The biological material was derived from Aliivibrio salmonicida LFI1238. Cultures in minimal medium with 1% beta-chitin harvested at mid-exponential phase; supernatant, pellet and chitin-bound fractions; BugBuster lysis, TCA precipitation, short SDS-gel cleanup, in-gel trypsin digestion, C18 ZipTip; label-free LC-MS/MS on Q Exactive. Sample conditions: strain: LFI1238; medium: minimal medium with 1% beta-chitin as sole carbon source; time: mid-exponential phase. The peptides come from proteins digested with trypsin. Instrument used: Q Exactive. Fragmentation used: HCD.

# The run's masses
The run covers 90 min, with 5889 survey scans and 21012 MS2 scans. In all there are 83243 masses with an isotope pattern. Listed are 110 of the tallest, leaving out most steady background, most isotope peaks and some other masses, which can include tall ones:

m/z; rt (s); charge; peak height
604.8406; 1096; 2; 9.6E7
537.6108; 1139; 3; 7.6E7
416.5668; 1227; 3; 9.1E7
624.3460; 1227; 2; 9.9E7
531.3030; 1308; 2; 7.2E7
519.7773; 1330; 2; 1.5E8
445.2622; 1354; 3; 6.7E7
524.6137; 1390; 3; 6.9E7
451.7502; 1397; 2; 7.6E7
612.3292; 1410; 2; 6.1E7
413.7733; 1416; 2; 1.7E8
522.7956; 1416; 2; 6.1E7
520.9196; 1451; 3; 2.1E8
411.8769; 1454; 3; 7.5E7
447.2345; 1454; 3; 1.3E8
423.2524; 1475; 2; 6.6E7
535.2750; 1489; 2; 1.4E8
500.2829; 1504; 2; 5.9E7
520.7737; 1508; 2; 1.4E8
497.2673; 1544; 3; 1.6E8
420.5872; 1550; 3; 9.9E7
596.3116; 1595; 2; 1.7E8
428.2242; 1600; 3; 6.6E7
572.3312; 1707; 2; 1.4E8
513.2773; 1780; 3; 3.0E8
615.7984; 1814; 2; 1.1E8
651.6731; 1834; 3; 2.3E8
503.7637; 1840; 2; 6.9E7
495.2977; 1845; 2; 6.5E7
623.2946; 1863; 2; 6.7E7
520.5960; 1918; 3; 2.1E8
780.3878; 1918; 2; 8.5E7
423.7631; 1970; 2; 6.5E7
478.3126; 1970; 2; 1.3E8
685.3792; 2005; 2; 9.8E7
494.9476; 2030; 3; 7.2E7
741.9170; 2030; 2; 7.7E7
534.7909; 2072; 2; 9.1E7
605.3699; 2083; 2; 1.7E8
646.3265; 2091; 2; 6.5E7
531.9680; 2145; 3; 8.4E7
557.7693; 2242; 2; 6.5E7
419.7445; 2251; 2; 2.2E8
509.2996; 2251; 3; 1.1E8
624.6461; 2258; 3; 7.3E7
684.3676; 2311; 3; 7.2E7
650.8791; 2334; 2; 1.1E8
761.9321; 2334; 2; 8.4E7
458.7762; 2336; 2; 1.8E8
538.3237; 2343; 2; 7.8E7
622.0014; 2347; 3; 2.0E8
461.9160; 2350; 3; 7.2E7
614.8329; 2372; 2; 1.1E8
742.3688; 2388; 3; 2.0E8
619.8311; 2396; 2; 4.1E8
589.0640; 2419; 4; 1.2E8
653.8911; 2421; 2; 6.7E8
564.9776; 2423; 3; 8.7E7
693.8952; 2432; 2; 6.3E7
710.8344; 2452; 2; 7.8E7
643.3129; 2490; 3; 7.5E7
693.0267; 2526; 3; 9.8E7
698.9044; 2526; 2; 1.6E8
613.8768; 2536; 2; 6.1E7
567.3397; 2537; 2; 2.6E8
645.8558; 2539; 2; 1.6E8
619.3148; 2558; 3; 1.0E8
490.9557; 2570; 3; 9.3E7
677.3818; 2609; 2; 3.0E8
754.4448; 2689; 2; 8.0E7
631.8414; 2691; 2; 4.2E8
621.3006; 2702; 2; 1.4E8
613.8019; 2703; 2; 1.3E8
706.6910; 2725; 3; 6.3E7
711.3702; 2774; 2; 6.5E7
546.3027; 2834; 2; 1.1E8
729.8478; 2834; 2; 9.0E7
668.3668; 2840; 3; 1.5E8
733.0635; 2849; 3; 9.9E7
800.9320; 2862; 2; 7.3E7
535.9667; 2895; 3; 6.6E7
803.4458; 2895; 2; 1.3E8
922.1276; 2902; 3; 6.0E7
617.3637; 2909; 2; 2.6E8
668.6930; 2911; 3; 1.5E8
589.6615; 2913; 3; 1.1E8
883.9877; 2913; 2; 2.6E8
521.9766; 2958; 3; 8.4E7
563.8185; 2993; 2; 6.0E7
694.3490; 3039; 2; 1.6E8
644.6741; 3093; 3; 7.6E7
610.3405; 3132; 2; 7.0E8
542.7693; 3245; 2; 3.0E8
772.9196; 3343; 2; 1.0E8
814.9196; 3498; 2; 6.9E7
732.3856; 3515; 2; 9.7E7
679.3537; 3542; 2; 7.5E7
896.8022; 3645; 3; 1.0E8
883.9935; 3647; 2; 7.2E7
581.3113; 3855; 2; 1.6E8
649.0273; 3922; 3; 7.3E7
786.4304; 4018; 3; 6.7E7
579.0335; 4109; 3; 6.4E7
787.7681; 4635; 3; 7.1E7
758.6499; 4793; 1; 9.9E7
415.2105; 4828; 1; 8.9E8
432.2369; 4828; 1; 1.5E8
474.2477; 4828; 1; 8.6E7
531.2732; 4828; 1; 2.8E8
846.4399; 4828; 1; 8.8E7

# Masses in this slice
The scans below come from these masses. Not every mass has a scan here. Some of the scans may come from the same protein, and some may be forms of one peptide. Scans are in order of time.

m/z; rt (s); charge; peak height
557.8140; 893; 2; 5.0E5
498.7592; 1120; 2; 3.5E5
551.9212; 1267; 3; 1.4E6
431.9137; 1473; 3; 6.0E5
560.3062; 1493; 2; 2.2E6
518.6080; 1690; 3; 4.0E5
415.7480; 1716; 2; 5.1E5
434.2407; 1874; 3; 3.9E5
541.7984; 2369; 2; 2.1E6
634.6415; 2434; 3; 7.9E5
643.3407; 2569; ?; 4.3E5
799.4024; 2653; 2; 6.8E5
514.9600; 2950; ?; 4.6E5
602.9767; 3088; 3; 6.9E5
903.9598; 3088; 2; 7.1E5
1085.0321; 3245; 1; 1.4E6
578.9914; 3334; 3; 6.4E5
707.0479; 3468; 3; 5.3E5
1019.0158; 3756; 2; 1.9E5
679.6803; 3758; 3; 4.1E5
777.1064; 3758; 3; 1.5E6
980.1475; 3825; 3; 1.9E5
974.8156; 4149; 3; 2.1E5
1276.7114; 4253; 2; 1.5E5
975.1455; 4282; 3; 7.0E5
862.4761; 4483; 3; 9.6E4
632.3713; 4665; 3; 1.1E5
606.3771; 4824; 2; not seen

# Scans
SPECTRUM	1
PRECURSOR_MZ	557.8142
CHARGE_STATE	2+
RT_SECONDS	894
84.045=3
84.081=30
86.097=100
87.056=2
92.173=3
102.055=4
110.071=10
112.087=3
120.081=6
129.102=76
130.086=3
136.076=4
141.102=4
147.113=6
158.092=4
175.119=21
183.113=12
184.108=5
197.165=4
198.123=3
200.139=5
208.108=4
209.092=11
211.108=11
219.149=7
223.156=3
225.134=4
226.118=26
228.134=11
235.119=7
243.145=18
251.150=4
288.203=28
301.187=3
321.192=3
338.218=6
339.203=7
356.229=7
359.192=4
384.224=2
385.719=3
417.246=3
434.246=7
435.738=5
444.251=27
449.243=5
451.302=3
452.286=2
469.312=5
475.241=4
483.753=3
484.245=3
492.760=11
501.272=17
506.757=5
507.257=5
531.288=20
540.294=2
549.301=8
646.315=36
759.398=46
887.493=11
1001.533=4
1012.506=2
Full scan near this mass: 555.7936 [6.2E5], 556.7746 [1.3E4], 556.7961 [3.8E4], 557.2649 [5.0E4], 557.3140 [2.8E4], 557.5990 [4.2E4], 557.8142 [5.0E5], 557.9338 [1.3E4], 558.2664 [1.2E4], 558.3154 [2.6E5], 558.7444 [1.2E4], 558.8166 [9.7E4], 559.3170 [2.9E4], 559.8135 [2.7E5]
Putative peptide: INKLDNELR
Estimated probability: 0.99
From: Isoleucine--tRNA ligase (ileS, B6EMY6)
Ion assignments: 175.119 y(1) +R; 288.203 y(2) +L; 417.246 y(3) +E; 531.288 y(4) +N; 646.315 y(5) +D; 759.398 y(6) +L; 887.493 y(7) +K; 444.251 y(7)(2+); 1001.533 y(8) +N; 501.272 y(8)(2+); 228.134 b(2) +IN; 356.229 b(3) +K; 469.312 b(4) +L; 158.092 y(1)-NH3; 435.738 y(7)-NH3(2+); 492.760 y(8)-NH3(2+); 211.108 b(2)-NH3; 338.218 b(3)-H2O; 339.203 b(3)-NH3; 451.302 b(4)-H2O; 452.286 b(4)-NH3; 200.139 a(2); 549.301 parent-NH3(2+); 243.145 int NK; 84.045 imm E-H2O; 84.081 imm K-NH3; 86.097 imm L/I; 87.056 imm N; 102.055 imm E; 112.087 imm R-NH3

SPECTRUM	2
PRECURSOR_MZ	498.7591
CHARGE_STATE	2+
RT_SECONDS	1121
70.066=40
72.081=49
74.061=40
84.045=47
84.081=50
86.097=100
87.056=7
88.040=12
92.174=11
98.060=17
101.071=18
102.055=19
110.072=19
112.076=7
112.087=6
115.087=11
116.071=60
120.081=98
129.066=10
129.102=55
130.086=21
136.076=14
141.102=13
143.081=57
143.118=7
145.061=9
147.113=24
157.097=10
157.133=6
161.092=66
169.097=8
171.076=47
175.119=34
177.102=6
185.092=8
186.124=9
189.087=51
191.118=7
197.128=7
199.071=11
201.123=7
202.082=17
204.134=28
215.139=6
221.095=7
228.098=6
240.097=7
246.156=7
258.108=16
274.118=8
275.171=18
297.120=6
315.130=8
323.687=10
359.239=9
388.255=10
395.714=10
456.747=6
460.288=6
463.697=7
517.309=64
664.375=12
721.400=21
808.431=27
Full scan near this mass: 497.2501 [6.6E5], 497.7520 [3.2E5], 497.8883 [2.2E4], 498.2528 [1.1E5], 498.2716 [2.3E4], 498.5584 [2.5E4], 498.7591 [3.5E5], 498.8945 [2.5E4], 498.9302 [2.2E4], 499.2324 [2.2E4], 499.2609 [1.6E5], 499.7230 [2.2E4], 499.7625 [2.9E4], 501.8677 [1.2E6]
Putative peptide: STSGFGTIAR
Estimated probability: 0.99
From: Corrinoid adenosyltransferase (btuR, B6EIY9)
Ion assignments: 175.119 y(1) +R; 246.156 y(2) +A; 359.239 y(3) +I; 460.288 y(4) +T; 517.309 y(5) +G; 664.375 y(6) +F; 721.400 y(7) +G; 808.431 y(8) +S; 189.087 b(2) +ST; 323.687 y(6)-H2O(2+); 395.714 y(8)-H2O(2+); 171.076 b(2)-H2O; 258.108 b(3)-H2O; 315.130 b(4)-H2O; 161.092 a(2); 145.061 int SG; 197.128 int TI-H2O; 215.139 int TI; 74.061 imm T; 86.097 imm L/I; 112.087 imm R-NH3; 120.081 imm F

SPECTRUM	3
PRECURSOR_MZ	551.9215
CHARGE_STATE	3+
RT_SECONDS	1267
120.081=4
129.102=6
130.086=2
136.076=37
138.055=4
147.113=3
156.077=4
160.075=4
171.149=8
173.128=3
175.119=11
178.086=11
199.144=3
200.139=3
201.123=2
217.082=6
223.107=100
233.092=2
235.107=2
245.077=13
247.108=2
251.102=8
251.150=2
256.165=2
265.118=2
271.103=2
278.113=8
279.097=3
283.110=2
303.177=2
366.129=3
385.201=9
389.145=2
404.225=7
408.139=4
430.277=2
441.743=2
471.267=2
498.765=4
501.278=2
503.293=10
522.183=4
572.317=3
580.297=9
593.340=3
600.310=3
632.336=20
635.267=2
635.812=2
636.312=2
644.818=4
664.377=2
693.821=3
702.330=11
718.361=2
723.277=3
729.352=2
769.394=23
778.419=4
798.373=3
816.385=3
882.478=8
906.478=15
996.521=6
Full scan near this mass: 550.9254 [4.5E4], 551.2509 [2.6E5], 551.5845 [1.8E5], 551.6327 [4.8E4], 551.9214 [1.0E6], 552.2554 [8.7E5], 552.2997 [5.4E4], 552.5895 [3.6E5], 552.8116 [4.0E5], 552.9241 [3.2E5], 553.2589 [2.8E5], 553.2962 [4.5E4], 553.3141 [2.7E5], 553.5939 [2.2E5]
Putative peptide: SYDEYNLHEVTQR
Estimated probability: 0.99
From: Isoleucine--tRNA ligase (ileS, B6EMY6)
Ion assignments: 175.119 y(1) +R; 303.177 y(2) +Q; 404.225 y(3) +T; 503.293 y(4) +V; 632.336 y(5) +E; 769.394 y(6) +H; 385.201 y(6)(2+); 882.478 y(7) +L; 441.743 y(7)(2+); 996.521 y(8) +N; 498.765 y(8)(2+); 580.297 y(9)(2+) +Y; 644.818 y(10)(2+) +E; 702.330 y(11)(2+) +D; 251.102 b(2) +SY; 366.129 b(3) +D; 635.812 y(10)-H2O(2+); 693.821 y(11)-NH3(2+); 233.092 b(2)-H2O; 223.107 a(2); 173.128 int VT-CO; 201.123 int VT; 217.082 int DE-CO; 245.077 int DE; 251.150 int LH; 278.113 int YN; 279.097 int YD; 408.139 int YDE; 522.183 int DEYN; 136.076 imm Y; 636.312 y(10)-H2O(2+) isotope
Further peaks fit a co-eluting peptide: VVGANAYAIAR, charge 2, m/z 552.81; its peaks: 199.144 b(2); 256.165 b(3); 430.277 y(4); 593.340 y(5); 664.377 y(6); 778.419 y(7); 906.478 y(9)

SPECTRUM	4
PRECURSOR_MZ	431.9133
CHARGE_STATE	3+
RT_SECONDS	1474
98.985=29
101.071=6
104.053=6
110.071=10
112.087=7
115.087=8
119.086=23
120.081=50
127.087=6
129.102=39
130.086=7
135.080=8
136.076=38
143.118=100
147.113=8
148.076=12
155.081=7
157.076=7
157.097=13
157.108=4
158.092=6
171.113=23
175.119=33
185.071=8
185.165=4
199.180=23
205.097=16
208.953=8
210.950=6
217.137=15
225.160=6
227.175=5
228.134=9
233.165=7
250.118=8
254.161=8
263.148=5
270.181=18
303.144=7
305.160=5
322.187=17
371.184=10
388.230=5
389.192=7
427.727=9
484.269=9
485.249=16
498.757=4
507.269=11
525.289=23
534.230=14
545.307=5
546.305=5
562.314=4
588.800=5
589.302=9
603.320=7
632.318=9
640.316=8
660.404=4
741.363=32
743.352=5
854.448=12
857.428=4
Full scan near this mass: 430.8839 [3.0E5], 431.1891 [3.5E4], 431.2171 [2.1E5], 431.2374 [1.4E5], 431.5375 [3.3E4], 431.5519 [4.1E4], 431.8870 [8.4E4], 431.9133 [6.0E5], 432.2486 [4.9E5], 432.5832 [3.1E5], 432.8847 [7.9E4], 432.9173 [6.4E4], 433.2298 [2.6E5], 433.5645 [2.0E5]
Putative peptide: GLGVLITDHNVR
Estimated probability: 0.99
From: Lipopolysaccharide export system ATP-binding protein LptB (VSAL_I0499, B6EMA3)
Ion assignments: 175.119 y(1) +R; 388.230 y(3) +NV; 525.289 y(4) +H; 263.148 y(4)(2+); 640.316 y(5) +D; 741.363 y(6) +T; 371.184 y(6)(2+); 854.448 y(7) +I; 427.727 y(7)(2+); 484.269 y(8)(2+) +L; 562.314 y(10)(2+) +GV; 171.113 b(2) +GL; 228.134 b(3) +G; 157.108 y(1)-H2O; 158.092 y(1)-NH3; 143.118 a(2); 270.181 int LGV; 110.071 imm H; 112.087 imm R-NH3

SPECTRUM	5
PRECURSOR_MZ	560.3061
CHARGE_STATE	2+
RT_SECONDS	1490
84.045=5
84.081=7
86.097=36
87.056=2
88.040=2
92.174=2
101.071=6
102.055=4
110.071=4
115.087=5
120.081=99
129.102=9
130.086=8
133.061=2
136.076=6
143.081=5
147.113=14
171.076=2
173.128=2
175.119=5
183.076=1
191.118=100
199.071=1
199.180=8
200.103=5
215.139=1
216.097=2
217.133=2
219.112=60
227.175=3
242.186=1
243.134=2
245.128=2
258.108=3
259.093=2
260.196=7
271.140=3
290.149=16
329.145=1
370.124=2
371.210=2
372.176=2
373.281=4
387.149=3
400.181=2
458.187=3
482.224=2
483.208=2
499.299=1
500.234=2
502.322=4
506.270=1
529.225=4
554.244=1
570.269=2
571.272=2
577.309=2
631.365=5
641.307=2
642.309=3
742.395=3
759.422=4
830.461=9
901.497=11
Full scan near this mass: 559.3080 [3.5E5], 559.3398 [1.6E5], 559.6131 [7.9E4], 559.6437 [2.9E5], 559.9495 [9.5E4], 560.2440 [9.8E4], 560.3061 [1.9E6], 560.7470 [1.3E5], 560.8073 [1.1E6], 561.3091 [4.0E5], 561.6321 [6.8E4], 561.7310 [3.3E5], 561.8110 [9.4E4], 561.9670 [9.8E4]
Putative peptide: AFAAQEEIIK
Estimated probability: 0.99
From: Isoleucine--tRNA ligase (ileS, B6EMY6)
Ion assignments: 147.113 y(1) +K; 260.196 y(2) +I; 373.281 y(3) +I; 502.322 y(4) +E; 631.365 y(5) +E; 759.422 y(6) +Q; 830.461 y(7) +A; 901.497 y(8) +A; 219.112 b(2) +AF; 290.149 b(3) +A; 129.102 y(1)-H2O; 130.086 y(1)-NH3; 242.186 y(2)-H2O; 742.395 y(6)-NH3; 371.210 y(6)-H2O(2+); 191.118 a(2); 115.087 int AA-CO; 143.081 int AA; 199.180 int II-CO; 200.103 int AQ; 215.139 int EI-CO; 227.175 int II; 243.134 int EI; 258.108 int QE; 259.093 int EE; 271.140 int AAQ; 329.145 int AQE; 372.176 int EEI; 387.149 int QEE; 400.181 int AAQE; 458.187 int AQEE; 500.234 int QEEI; 84.045 imm E-H2O; 84.081 imm K-NH3; 86.097 imm L/I; 101.071 imm Q; 102.055 imm E; 120.081 imm F

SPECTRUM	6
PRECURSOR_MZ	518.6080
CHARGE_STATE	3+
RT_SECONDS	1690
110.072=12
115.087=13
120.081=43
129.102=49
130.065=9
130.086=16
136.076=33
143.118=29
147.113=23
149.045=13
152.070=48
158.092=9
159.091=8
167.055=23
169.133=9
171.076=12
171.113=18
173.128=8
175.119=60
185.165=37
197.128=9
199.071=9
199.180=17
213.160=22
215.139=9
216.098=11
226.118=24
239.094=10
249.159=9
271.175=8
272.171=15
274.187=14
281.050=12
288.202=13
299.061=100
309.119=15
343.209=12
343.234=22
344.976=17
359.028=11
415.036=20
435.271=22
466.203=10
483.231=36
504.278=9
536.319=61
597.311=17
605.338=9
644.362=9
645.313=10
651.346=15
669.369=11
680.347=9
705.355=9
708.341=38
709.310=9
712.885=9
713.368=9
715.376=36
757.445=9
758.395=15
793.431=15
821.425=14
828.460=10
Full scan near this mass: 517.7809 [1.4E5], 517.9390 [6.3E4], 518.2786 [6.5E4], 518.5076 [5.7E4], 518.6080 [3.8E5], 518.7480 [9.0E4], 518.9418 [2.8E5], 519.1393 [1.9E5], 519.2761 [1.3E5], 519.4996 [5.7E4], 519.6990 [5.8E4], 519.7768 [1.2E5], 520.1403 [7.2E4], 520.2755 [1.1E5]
Putative peptide: no confident match

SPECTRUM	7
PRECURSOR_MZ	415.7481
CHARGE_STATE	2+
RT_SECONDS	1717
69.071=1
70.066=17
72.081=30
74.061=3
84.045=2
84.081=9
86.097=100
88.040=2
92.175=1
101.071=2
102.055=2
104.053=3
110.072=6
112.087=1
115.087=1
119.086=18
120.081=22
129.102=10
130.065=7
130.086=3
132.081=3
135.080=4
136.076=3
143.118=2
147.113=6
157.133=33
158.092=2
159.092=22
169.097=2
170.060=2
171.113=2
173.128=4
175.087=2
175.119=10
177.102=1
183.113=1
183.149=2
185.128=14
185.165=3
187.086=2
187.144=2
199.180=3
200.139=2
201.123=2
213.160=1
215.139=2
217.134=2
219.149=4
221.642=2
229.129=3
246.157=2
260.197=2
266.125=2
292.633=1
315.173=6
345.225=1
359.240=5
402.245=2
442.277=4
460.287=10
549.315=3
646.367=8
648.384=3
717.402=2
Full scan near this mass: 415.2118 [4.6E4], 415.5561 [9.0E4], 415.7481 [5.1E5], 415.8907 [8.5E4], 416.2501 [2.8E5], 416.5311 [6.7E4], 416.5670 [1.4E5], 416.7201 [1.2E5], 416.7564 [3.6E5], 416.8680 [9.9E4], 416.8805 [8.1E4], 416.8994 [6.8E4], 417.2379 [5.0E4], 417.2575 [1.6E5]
Putative peptide: LAWTIAR
Estimated probability: 0.99
From: Formimidoylglutamase (hutG, B6ERX6)
Ion assignments: 175.119 y(1) +R; 246.157 y(2) +A; 359.240 y(3) +I; 460.287 y(4) +T; 646.367 y(5) +W; 717.402 y(6) +A; 185.128 b(2) +LA; 158.092 y(1)-NH3; 229.129 y(2)-NH3; 442.277 y(4)-H2O; 221.642 y(4)-H2O(2+); 315.173 y(5)-NH3(2+); 157.133 a(2); 187.144 int TI-CO; 215.139 int TI; 74.061 imm T; 86.097 imm L/I; 112.087 imm R-NH3; 159.092 imm W

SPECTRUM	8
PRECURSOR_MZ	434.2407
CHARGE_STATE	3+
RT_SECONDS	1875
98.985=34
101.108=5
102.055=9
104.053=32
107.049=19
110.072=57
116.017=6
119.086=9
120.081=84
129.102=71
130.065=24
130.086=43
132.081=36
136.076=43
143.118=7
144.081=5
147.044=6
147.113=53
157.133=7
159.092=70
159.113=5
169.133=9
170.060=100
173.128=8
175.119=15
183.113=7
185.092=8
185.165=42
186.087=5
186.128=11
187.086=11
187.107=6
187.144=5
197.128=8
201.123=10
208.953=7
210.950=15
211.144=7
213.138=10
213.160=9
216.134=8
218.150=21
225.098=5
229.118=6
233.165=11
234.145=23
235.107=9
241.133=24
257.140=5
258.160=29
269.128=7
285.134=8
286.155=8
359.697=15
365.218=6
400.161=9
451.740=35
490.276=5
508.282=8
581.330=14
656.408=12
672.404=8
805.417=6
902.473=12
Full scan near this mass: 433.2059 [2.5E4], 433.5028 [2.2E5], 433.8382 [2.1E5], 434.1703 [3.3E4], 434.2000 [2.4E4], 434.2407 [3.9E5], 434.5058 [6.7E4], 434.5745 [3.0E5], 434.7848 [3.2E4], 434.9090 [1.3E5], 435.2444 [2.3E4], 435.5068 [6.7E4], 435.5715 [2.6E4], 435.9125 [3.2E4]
Putative peptide: WVLPSHFTVSK
Estimated probability: 0.99
From: Membrane protein (VSAL_II0120, B6EQA3)
Ion assignments: 147.113 y(1) +K; 234.145 y(2) +S; 581.330 y(5) +FTV; 359.697 y(6)(2+) +H; 805.417 y(7) +S; 902.473 y(8) +P; 451.740 y(8)(2+); 508.282 y(9)(2+) +L; 286.155 b(2) +WV; 129.102 y(1)-H2O; 130.086 y(1)-NH3; 216.134 y(2)-H2O; 258.160 a(2); 101.108 imm K; 110.072 imm H; 120.081 imm F; 159.092 imm W

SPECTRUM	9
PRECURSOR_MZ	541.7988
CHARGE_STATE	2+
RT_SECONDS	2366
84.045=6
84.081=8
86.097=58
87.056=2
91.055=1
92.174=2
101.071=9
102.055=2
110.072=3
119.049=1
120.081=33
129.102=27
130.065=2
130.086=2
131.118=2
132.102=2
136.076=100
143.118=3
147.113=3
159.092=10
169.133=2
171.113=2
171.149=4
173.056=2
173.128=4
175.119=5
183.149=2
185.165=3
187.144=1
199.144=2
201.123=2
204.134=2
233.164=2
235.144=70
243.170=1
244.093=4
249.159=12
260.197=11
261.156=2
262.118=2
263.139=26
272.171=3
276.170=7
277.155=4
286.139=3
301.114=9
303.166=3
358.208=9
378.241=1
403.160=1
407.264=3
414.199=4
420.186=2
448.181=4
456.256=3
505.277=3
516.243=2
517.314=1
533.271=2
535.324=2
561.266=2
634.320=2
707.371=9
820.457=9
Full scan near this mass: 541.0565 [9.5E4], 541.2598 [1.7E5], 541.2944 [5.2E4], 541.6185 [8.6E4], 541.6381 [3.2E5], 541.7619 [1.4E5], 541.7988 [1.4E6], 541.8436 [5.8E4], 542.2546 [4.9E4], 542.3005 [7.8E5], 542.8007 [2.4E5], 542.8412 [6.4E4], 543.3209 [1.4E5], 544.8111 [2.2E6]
Putative peptide: VYLGDQFKL
Estimated probability: 0.99
From: Lipopolysaccharide export system ATP-binding protein LptB (VSAL_I0499, B6EMA3)
Ion assignments: 132.102 y(1) +L; 260.197 y(2) +K; 407.264 y(3) +F; 535.324 y(4) +Q; 707.371 y(6) +GD; 820.457 y(7) +L; 263.139 b(2) +VY; 243.170 y(2)-NH3; 517.314 y(4)-H2O; 358.208 b(3)-H2O; 235.144 a(2); 143.118 int LG-CO; 171.113 int LG; 173.056 int GD; 244.093 int DQ; 249.159 int YL-CO; 276.170 int FK; 277.155 int YL; 286.139 int LGD; 301.114 int GDQ; 414.199 int LGDQ; 448.181 int GDQF; 84.045 imm Q-NH3; 84.081 imm K-NH3; 86.097 imm L/I; 101.071 imm Q; 120.081 imm F; 136.076 imm Y

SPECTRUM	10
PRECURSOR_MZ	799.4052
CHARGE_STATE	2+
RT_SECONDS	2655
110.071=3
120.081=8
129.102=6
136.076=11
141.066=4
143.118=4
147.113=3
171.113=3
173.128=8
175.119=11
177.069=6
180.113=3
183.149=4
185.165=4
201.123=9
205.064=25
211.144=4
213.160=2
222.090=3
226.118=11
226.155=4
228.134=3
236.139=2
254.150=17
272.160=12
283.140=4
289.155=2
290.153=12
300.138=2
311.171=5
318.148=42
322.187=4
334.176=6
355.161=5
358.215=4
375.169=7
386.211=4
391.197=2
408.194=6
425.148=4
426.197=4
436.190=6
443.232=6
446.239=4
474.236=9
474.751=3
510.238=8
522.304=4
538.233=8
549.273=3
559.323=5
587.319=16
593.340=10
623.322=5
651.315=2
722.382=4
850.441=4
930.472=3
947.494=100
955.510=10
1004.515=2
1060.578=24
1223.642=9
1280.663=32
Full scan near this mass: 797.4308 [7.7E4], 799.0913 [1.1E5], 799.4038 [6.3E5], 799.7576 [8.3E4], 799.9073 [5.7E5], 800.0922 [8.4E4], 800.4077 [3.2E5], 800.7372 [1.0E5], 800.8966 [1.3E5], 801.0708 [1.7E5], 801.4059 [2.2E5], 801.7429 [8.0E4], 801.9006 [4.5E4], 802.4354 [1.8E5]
Putative peptide: M(+15.99)GIGYLPQEASIFR
Estimated probability: 0.99
From: Lipopolysaccharide export system ATP-binding protein LptB (VSAL_I0499, B6EMA3)
Ion assignments: 175.119 y(1) +R; 322.187 y(2) +F; 522.304 y(4) +SI; 593.340 y(5) +A; 722.382 y(6) +E; 850.441 y(7) +Q; 947.494 y(8) +P; 1060.578 y(9) +L; 1223.642 y(10) +Y; 1280.663 y(11) +G; 205.064 b(2) +M(+15.99)G; 318.148 b(3) +I; 375.169 b(4) +G; 538.233 b(5) +Y; 651.315 b(6) +L; 930.472 y(8)-NH3; 141.066 b(2)-CH4SO; 254.150 b(3)-CH4SO; 300.138 b(3)-H2O; 311.171 b(4)-CH4SO; 474.236 b(5)-CH4SO; 587.319 b(6)-CH4SO; 177.069 a(2); 290.153 a(3); 510.238 a(5); 623.322 a(6); 143.118 int GI-CO; 171.113 int GI; 173.128 int SI-CO; 183.149 int LP-CO; 201.123 int SI; 211.144 int LP; 226.118 int PQ; 228.134 int GIG; 272.160 int ASI; 334.176 int IGY; 355.161 int PQE; 391.197 int GIGY; 426.197 int PQEA; 120.081 imm F; 136.076 imm Y

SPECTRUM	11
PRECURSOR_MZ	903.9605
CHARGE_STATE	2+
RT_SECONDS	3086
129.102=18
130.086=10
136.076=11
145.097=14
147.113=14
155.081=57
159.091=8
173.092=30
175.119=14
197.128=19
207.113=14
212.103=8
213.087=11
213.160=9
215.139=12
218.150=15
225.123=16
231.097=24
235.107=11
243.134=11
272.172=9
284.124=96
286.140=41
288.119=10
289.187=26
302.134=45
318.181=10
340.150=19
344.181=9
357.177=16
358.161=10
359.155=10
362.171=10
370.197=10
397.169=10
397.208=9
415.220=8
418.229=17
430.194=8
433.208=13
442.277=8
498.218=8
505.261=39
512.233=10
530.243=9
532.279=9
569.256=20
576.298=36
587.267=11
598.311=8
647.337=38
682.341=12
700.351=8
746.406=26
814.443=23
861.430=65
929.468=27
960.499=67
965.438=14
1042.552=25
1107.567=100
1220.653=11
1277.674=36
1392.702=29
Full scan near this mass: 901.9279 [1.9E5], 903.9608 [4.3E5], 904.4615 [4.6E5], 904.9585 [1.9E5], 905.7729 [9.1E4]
Putative peptide: ATELDGLFVDVAASEAAK
Estimated probability: 0.99
From: Isoleucine--tRNA ligase (ileS, B6EMY6)
Ion assignments: 147.113 y(1) +K; 218.150 y(2) +A; 289.187 y(3) +A; 418.229 y(4) +E; 505.261 y(5) +S; 576.298 y(6) +A; 647.337 y(7) +A; 746.406 y(8) +V; 861.430 y(9) +D; 960.499 y(10) +V; 1107.567 y(11) +F; 1220.653 y(12) +L; 1277.674 y(13) +G; 1392.702 y(14) +D; 173.092 b(2) +AT; 302.134 b(3) +E; 415.220 b(4) +L; 530.243 b(5) +D; 587.267 b(6) +G; 700.351 b(7) +L; 129.102 y(1)-H2O; 130.086 y(1)-NH3; 155.081 b(2)-H2O; 284.124 b(3)-H2O; 397.208 b(4)-H2O; 512.233 b(5)-H2O; 569.256 b(6)-H2O; 682.341 b(7)-H2O; 145.097 a(2); 213.087 int TE-H2O; 215.139 int EL-CO; 225.123 int EL-H2O; 231.097 int TE; 243.134 int EL; 286.140 int LDG; 288.119 int ASE; 318.181 int GLF; 340.150 int ELD-H2O; 344.181 int TEL; 357.177 int DVAA; 358.161 int ELD; 359.155 int AASE; 362.171 int FVD; 433.208 int DGLF

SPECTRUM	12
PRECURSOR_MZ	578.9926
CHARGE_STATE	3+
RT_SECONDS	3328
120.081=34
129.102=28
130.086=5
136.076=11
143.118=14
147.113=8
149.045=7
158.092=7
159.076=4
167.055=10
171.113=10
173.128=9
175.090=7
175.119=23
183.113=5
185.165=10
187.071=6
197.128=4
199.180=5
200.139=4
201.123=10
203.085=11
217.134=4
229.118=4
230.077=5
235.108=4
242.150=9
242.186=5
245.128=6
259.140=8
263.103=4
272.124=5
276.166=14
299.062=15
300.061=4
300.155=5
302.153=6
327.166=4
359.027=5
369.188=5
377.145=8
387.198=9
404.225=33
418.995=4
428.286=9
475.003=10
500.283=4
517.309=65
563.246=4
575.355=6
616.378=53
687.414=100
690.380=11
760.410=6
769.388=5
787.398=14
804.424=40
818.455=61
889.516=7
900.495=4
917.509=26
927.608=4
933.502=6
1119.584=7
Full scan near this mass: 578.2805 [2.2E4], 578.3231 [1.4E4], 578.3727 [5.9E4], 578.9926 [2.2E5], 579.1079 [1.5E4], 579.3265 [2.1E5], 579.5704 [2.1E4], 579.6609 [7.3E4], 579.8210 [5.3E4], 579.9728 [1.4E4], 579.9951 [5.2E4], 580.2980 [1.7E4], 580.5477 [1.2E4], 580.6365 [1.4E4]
Putative peptide: KLSVFDNIMAVLQTR
Estimated probability: 0.99
From: Lipopolysaccharide export system ATP-binding protein LptB (VSAL_I0499, B6EMA3)
Ion assignments: 175.119 y(1) +R; 276.166 y(2) +T; 404.225 y(3) +Q; 517.309 y(4) +L; 616.378 y(5) +V; 687.414 y(6) +A; 818.455 y(7) +M; 242.186 b(2) +KL; 428.286 b(4) +SV; 575.355 b(5) +F; 690.380 b(6) +D; 804.424 b(7) +N; 917.509 b(8) +I; 1119.584 b(10) +MA; 158.092 y(1)-NH3; 259.140 y(2)-NH3; 387.198 y(3)-NH3; 500.283 y(4)-NH3; 787.398 b(7)-NH3; 889.516 a(8); 143.118 int AV-CO; 171.113 int AV; 173.128 int LS-CO; 175.090 int MA-CO; 183.113 int LS-H2O; 201.123 int LS; 203.085 int MA; 230.077 int DN; 235.108 int FD-CO; 242.150 int LQ; 263.103 int FD; 302.153 int MAV; 377.145 int FDN; 120.081 imm F

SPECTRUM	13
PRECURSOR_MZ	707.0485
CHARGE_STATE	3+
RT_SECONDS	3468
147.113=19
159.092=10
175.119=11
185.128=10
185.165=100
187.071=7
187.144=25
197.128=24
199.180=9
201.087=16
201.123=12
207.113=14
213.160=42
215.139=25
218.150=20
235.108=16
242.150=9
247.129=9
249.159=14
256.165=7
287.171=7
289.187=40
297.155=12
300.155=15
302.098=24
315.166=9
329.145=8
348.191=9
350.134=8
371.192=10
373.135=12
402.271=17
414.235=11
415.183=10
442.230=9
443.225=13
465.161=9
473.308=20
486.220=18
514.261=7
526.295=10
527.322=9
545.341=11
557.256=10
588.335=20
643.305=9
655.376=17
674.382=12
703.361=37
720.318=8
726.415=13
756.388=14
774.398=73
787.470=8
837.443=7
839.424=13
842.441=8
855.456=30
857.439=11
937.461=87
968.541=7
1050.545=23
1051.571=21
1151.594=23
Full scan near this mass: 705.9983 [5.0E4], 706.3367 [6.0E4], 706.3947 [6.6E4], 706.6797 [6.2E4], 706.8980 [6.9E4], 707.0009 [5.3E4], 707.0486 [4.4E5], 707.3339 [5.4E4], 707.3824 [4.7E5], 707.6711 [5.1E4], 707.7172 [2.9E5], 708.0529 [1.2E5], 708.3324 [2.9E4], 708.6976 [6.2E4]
Putative peptide: VIGGSLQAEITLYADDALAAK
Estimated probability: 0.99
From: Isoleucine--tRNA ligase (ileS, B6EMY6)
Ion assignments: 147.113 y(1) +K; 218.150 y(2) +A; 289.187 y(3) +A; 402.271 y(4) +L; 473.308 y(5) +A; 588.335 y(6) +D; 703.361 y(7) +D; 774.398 y(8) +A; 937.461 y(9) +Y; 1050.545 y(10) +L; 1151.594 y(11) +T; 213.160 b(2) +VI; 414.235 b(5) +GGS; 527.322 b(6) +L; 655.376 b(7) +Q; 726.415 b(8) +A; 855.456 b(9) +E; 968.541 b(10) +I; 201.123 y(2)-NH3; 756.388 y(8)-H2O; 837.443 b(9)-H2O; 1051.571 b(11)-H2O; 185.165 a(2); 185.128 int AL; 187.071 int AD; 187.144 int IT-CO; 197.128 int IT-H2O; 201.087 int AE; 207.113 int YA-CO; 215.139 int IT; 235.108 int YA; 242.150 int LQ; 256.165 int ALA; 300.155 int DAL; 302.098 int ADD; 315.166 int IGGS; 329.145 int QAE; 348.191 int LYA; 350.134 int YAD; 371.192 int DALA; 373.135 int ADDA; 415.183 int DDAL; 442.230 int LQAE; 465.161 int YADD

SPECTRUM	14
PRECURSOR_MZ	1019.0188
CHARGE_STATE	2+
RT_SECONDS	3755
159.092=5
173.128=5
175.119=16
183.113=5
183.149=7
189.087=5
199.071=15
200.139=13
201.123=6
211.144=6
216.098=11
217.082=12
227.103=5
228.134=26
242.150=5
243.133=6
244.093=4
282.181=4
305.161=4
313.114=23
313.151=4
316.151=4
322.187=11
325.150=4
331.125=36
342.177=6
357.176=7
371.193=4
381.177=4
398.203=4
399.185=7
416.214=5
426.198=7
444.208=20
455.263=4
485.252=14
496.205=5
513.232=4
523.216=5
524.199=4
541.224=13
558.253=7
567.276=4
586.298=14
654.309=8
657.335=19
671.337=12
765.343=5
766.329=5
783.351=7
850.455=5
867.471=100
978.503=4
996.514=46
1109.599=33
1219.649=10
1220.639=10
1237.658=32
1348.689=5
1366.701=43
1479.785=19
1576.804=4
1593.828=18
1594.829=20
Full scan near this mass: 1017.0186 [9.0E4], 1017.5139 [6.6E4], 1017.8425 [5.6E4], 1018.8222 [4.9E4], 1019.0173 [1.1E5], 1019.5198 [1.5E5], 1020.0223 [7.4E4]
Putative peptide: DTNLNLEQLEPIATYFR
Estimated probability: 0.99
From: Oxaloacetate decarboxylase 2, subunit alpha (VSAL_I0639, B6EGA9)
Ion assignments: 175.119 y(1) +R; 322.187 y(2) +F; 485.252 y(3) +Y; 586.298 y(4) +T; 657.335 y(5) +A; 867.471 y(7) +PI; 996.514 y(8) +E; 1109.599 y(9) +L; 1237.658 y(10) +Q; 1366.701 y(11) +E; 1479.785 y(12) +L; 1593.828 y(13) +N; 217.082 b(2) +DT; 331.125 b(3) +N; 444.208 b(4) +L; 558.253 b(5) +N; 671.337 b(6) +L; 305.161 y(2)-NH3; 978.503 y(8)-H2O; 1219.649 y(10)-H2O; 1220.639 y(10)-NH3; 1348.689 y(11)-H2O; 1576.804 y(13)-NH3; 199.071 b(2)-H2O; 313.114 b(3)-H2O; 426.198 b(4)-H2O; 541.224 b(5)-NH3; 654.309 b(6)-NH3; 783.351 b(7)-NH3; 189.087 a(2); 416.214 a(4); 183.149 int PI-CO; 200.139 int NL-CO; 211.144 int PI; 216.098 int TN; 227.103 int EP; 228.134 int NL; 242.150 int QL; 243.133 int LE; 282.181 int PIA; 342.177 int NLN; 357.176 int NLE; 371.193 int LEQ; 455.263 int NLNL; 1594.829 y(13) isotope

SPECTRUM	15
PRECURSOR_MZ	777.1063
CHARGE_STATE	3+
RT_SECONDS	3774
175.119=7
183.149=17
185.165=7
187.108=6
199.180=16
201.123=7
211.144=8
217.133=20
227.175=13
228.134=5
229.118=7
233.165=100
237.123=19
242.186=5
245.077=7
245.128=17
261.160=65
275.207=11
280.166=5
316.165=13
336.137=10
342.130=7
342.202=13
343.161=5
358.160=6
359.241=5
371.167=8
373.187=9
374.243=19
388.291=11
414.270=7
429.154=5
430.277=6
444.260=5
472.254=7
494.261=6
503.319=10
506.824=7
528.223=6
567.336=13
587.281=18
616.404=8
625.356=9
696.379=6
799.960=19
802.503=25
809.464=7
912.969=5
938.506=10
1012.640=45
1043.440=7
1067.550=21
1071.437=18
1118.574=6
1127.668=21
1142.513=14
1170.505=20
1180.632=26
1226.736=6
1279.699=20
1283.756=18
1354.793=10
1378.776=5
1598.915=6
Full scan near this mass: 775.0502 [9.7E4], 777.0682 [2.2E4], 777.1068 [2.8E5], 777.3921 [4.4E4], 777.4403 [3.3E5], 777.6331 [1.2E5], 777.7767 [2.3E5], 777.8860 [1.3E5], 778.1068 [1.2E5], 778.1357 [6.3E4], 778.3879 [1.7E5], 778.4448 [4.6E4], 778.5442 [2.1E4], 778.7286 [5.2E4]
Putative peptide: FILLDEPFAGVDPISVIDIKK
Estimated probability: 0.99
From: Lipopolysaccharide export system ATP-binding protein LptB (VSAL_I0499, B6EMA3)
Ion assignments: 275.207 y(2) +KK; 388.291 y(3) +I; 503.319 y(4) +D; 616.404 y(5) +I; 802.503 y(7) +SV; 1012.640 y(9) +PI; 506.824 y(9)(2+); 1127.668 y(10) +D; 1226.736 y(11) +V; 1283.756 y(12) +G; 1354.793 y(13) +A; 1598.915 y(15) +PF; 799.960 y(15)(2+); 261.160 b(2) +FI; 374.243 b(3) +L; 233.165 a(2); 183.149 int PI-CO; 187.108 int SV; 199.180 int IL-CO; 201.123 int IS; 211.144 int PI; 217.133 int PF-CO; 227.175 int IL; 228.134 int AGV; 229.118 int LD; 242.186 int IK; 245.077 int DE; 245.128 int PF; 316.165 int PFA; 342.130 int DEP; 342.202 int LLD; 343.161 int AGVD; 358.160 int LDE; 373.187 int PFAG; 472.254 int PFAGV; 587.281 int PFAGVD; 625.356 int PISVID

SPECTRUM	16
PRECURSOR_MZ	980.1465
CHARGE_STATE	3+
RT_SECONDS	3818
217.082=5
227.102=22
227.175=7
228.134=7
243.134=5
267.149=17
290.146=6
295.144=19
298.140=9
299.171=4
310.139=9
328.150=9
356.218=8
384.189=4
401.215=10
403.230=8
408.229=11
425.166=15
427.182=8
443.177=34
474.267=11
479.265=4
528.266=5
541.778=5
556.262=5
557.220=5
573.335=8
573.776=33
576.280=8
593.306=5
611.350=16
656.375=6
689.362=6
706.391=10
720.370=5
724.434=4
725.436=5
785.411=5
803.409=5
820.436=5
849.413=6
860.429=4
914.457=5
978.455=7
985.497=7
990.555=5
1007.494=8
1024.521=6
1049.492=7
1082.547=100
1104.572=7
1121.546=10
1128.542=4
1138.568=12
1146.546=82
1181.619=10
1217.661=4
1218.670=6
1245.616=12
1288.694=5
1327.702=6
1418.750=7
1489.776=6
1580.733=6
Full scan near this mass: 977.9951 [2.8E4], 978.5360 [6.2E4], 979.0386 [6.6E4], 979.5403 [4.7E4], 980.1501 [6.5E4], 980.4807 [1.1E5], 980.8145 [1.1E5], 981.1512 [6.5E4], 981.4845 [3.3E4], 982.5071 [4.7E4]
Putative peptide: FFLANLNGFNPETDIVPAEEM(+15.99)VALDR
Estimated probability: 0.99
From: Isoleucine--tRNA ligase (ileS, B6EMY6)
Ion assignments: 290.146 y(2) +DR; 403.230 y(3) +L; 474.267 y(4) +A; 573.335 y(5) +V; 720.370 y(6) +M(+15.99); 849.413 y(7) +E; 978.455 y(8) +E; 1049.492 y(9) +A; 1146.546 y(10) +P; 573.776 y(10)(2+); 1245.616 y(11) +V; 295.144 b(2) +FF; 408.229 b(3) +L; 479.265 b(4) +A; 593.306 b(5) +N; 706.391 b(6) +L; 820.436 b(7) +N; 1024.521 b(9) +GF; 1138.568 b(10) +N; 1580.733 b(14); 656.375 y(6)-CH4SO; 785.411 y(7)-CH4SO; 914.457 y(8)-CH4SO; 985.497 y(9)-CH4SO; 1082.547 y(10)-CH4SO; 1128.542 y(10)-H2O; 541.778 y(10)-CH4SO(2+); 1181.619 y(11)-CH4SO; 576.280 b(5)-NH3; 689.362 b(6)-NH3; 803.409 b(7)-NH3; 860.429 b(8)-NH3; 1007.494 b(9)-NH3; 1121.546 b(10)-NH3; 267.149 a(2); 217.082 int TD; 227.102 int PE; 228.134 int NL; 298.140 int PAE; 299.171 int LAN; 310.139 int PET-H2O; 328.150 int PET; 427.182 int PAEE; 443.177 int PETD; 556.262 int PETDI

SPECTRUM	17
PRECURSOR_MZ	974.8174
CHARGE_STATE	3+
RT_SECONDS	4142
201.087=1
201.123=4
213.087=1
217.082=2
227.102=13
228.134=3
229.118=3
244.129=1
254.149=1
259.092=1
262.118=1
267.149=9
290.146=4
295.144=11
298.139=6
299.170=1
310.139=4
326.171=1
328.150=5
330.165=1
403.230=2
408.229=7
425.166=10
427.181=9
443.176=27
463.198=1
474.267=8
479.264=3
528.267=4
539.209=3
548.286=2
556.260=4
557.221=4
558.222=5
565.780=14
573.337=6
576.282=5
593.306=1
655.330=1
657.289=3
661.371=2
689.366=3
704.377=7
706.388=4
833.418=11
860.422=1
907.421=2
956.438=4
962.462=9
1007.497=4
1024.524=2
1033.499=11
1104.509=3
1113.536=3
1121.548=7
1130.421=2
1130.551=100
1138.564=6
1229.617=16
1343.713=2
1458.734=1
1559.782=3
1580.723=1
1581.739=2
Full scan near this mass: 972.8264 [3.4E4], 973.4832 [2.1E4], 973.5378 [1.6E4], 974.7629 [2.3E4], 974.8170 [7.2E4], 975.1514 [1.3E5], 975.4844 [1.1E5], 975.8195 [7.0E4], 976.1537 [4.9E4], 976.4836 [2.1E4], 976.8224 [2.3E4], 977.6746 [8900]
Against scan 16, this peptide measures about 15.99 Da lighter. The peaks in common include that scan's b(6), b(9), b(10), b(14), y(2), y(3), y(4) and y(5). Moved by the same mass: scan 16's y(6) to 704.377, y(7) to 833.418, y(8) to 962.462, y(9) to 1033.499, y(10) to 1130.551.
Putative peptide: FFLANLNGFNPETDIVPAEEMVALDR
Estimated probability: 0.99
From: Isoleucine--tRNA ligase (ileS, B6EMY6)
Ion assignments: 290.146 y(2) +DR; 403.230 y(3) +L; 474.267 y(4) +A; 573.337 y(5) +V; 704.377 y(6) +M; 833.418 y(7) +E; 962.462 y(8) +E; 1033.499 y(9) +A; 1130.551 y(10) +P; 565.780 y(10)(2+); 1229.617 y(11) +V; 295.144 b(2) +FF; 408.229 b(3) +L; 479.264 b(4) +A; 593.306 b(5) +N; 706.388 b(6) +L; 1024.524 b(9) +NGF; 1138.564 b(10) +N; 1580.723 b(14); 576.282 b(5)-NH3; 689.366 b(6)-NH3; 860.422 b(8)-NH3; 1007.497 b(9)-NH3; 1121.548 b(10)-NH3; 267.149 a(2); 201.087 int AE; 201.123 int DI-CO; 217.082 int TD; 227.102 int PE; 228.134 int NL; 229.118 int DI; 259.092 int EE; 262.118 int FN; 298.139 int PAE; 299.170 int LAN; 310.139 int PET-H2O; 328.150 int PET; 330.165 int TDI; 427.181 int PAEE; 443.176 int PETD; 556.260 int PETDI; 558.222 int PAEEM; 655.330 int PETDIV; 657.289 int PAEEMV; 1581.739 b(14) isotope

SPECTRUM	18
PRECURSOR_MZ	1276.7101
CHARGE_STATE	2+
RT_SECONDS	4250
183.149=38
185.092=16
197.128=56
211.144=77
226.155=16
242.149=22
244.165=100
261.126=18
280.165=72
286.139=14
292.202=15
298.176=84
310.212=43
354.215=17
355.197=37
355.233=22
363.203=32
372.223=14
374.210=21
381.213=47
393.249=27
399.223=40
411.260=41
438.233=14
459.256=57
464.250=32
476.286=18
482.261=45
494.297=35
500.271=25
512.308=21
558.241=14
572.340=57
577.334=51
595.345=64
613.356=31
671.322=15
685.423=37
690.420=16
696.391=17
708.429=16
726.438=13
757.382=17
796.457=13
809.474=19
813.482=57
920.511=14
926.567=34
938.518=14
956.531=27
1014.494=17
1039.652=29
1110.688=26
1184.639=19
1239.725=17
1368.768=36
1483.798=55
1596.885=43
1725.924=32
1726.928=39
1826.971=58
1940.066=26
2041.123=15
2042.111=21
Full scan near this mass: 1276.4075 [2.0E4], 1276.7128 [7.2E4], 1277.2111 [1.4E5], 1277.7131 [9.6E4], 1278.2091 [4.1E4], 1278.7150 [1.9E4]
Putative peptide: no reliable match

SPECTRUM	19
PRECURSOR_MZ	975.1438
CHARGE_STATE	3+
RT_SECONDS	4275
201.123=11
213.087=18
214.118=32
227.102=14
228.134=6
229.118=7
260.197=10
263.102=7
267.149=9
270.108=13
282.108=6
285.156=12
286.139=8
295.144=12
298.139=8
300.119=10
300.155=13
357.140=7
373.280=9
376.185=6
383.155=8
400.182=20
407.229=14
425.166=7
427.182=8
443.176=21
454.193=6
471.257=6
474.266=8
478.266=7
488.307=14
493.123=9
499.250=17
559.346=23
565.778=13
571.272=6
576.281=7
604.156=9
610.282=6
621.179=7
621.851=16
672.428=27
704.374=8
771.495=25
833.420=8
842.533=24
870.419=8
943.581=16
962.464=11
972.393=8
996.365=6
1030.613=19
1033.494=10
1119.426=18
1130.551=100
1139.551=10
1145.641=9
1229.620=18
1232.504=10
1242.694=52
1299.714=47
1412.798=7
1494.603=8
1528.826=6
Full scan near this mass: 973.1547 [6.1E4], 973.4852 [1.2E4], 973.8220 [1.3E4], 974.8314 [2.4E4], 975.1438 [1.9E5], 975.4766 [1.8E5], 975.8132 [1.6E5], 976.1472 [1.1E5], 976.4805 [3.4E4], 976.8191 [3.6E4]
Against scan 17, the neutral mass is about 0.98 Da heavier. Shared peaks include that scan's y(4), y(6), y(7), y(8), y(9), y(10), y(10)(2+) and y(11). Moved by the same mass: scan 17's b(10) to 1139.551.
Putative peptide: FFLANLN(+0.98)GFNPETDIVPAEEMVALDR
Estimated probability: 0.65
Lower-ranked matches: FFLAN(+0.98)LNGFNPETDIVPAEEMVALDR (prob. 0.10); FFLANLNGFN(+0.98)PETDIVPAEEMVALDR (prob. 0.10); anything else (prob. 0.15)
Same sequence; the site is what is uncertain.
From: Isoleucine--tRNA ligase (ileS, B6EMY6)
Ion assignments under the best match: 474.266 y(4); 704.374 y(6) +MV; 833.420 y(7) +E; 962.464 y(8) +E; 1033.494 y(9) +A; 1130.551 y(10) +P; 565.778 y(10)(2+); 1229.620 y(11) +V; 295.144 b(2) +FF; 1139.551 b(10); 576.281 b(5)-NH3; 267.149 a(2); 286.139 int LN(+0.98)G; 298.139 int PAE; 300.155 int ALD; 400.182 int NLN(+0.98)G; 427.182 int PAEE; 443.176 int PETD

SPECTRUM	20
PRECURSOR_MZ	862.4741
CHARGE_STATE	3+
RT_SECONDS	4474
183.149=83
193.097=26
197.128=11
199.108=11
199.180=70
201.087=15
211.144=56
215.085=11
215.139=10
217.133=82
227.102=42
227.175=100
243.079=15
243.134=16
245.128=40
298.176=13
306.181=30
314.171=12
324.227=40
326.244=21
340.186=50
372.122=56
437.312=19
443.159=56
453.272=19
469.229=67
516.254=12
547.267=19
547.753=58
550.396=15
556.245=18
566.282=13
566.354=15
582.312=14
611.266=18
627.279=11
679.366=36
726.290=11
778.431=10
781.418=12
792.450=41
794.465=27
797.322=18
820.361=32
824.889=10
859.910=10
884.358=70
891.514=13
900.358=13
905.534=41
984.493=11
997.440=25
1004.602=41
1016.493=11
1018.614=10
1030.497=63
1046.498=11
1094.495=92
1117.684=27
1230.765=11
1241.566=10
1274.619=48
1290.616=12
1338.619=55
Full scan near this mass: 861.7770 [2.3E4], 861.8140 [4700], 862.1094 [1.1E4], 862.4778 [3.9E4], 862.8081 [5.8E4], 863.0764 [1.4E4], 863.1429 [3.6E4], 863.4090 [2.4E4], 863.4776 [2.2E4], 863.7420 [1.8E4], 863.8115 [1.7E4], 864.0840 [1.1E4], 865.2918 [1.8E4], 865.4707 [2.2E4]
Putative peptide: unassigned

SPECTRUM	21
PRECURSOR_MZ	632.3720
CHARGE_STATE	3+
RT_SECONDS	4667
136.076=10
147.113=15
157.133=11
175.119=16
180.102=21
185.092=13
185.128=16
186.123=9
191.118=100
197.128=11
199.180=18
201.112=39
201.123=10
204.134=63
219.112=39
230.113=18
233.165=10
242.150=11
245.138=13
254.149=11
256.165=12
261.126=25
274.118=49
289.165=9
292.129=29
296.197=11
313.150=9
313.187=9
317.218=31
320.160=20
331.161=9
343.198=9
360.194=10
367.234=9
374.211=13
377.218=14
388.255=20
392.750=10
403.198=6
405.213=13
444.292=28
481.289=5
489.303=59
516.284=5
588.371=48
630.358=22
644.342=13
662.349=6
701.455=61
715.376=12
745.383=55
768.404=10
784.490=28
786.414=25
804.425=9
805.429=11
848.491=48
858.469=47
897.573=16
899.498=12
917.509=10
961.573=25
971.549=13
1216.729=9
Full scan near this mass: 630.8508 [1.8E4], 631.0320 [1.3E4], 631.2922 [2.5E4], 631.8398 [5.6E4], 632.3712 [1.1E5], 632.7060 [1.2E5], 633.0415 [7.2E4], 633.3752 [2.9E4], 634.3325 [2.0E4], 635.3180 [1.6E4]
Putative peptide: not identified

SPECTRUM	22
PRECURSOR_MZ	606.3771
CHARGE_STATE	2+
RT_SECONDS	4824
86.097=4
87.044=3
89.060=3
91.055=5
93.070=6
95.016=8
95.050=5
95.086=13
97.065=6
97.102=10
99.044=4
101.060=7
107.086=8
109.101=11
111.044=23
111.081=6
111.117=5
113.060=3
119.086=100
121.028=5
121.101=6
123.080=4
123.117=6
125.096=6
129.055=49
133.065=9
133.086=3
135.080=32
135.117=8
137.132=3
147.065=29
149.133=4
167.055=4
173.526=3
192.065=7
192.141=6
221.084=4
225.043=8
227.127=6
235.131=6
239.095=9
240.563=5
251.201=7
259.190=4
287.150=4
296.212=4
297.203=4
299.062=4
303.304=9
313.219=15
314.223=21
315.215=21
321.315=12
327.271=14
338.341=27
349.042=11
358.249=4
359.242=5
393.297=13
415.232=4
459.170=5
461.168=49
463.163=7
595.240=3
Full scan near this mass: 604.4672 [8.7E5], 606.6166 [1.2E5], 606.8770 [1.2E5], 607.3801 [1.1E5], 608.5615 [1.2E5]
Putative peptide: none found

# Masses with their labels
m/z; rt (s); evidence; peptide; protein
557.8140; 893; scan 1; INKLDNELR; ileS
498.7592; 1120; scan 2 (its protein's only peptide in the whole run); STSGFGTIAR; btuR (rests on one peptide)
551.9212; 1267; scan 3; SYDEYNLHEVTQR; ileS
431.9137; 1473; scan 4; GLGVLITDHNVR; Lipopolysaccharide export system ATP-binding protein LptB (B6EMA3)
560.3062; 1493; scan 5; AFAAQEEIIK; ileS
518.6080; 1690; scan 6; unknown; -
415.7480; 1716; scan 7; LAWTIAR; hutG
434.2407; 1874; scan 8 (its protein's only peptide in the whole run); WVLPSHFTVSK; Membrane protein (B6EQA3) (rests on one peptide)
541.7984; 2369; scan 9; VYLGDQFKL; Lipopolysaccharide export system ATP-binding protein LptB (B6EMA3)
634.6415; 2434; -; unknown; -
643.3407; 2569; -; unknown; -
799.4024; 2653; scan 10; M(+15.99)GIGYLPQEASIFR; Lipopolysaccharide export system ATP-binding protein LptB (B6EMA3)
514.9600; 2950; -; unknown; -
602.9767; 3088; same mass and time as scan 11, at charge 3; ATELDGLFVDVAASEAAK; ileS
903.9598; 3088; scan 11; ATELDGLFVDVAASEAAK; ileS
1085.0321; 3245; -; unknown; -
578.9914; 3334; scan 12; KLSVFDNIMAVLQTR; Lipopolysaccharide export system ATP-binding protein LptB (B6EMA3)
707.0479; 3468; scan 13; VIGGSLQAEITLYADDALAAK; ileS
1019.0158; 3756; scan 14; DTNLNLEQLEPIATYFR; Oxaloacetate decarboxylase 2, subunit alpha (B6EGA9)
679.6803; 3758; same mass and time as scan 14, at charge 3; DTNLNLEQLEPIATYFR; Oxaloacetate decarboxylase 2, subunit alpha (B6EGA9)
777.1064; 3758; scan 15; FILLDEPFAGVDPISVIDIKK; Lipopolysaccharide export system ATP-binding protein LptB (B6EMA3)
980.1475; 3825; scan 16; FFLANLNGFNPETDIVPAEEM(+15.99)VALDR; ileS
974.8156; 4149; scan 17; FFLANLNGFNPETDIVPAEEMVALDR; ileS
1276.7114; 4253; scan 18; unknown; -
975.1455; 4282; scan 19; FFLANLN(+0.98)GFNPETDIVPAEEMVALDR (site uncertain); ileS
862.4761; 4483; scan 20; unknown; -
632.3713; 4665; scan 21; unknown; -
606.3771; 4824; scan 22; unknown; -

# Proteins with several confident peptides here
- Scans 1, 3, 5, 11, 13, 16, 17 and 19: 6 peptides of Isoleucine--tRNA ligase (ileS, B6EMY6). These scans cover residues 676-701, 707-729, 846-875 and 897-914 of its 952 residues.
- Scans 4, 9, 10, 12 and 15: 5 peptides of Lipopolysaccharide export system ATP-binding protein LptB (VSAL_I0499, B6EMA3). These scans cover residues 78-106, 158-178, 187-198 and 233-241 of its 241 residues.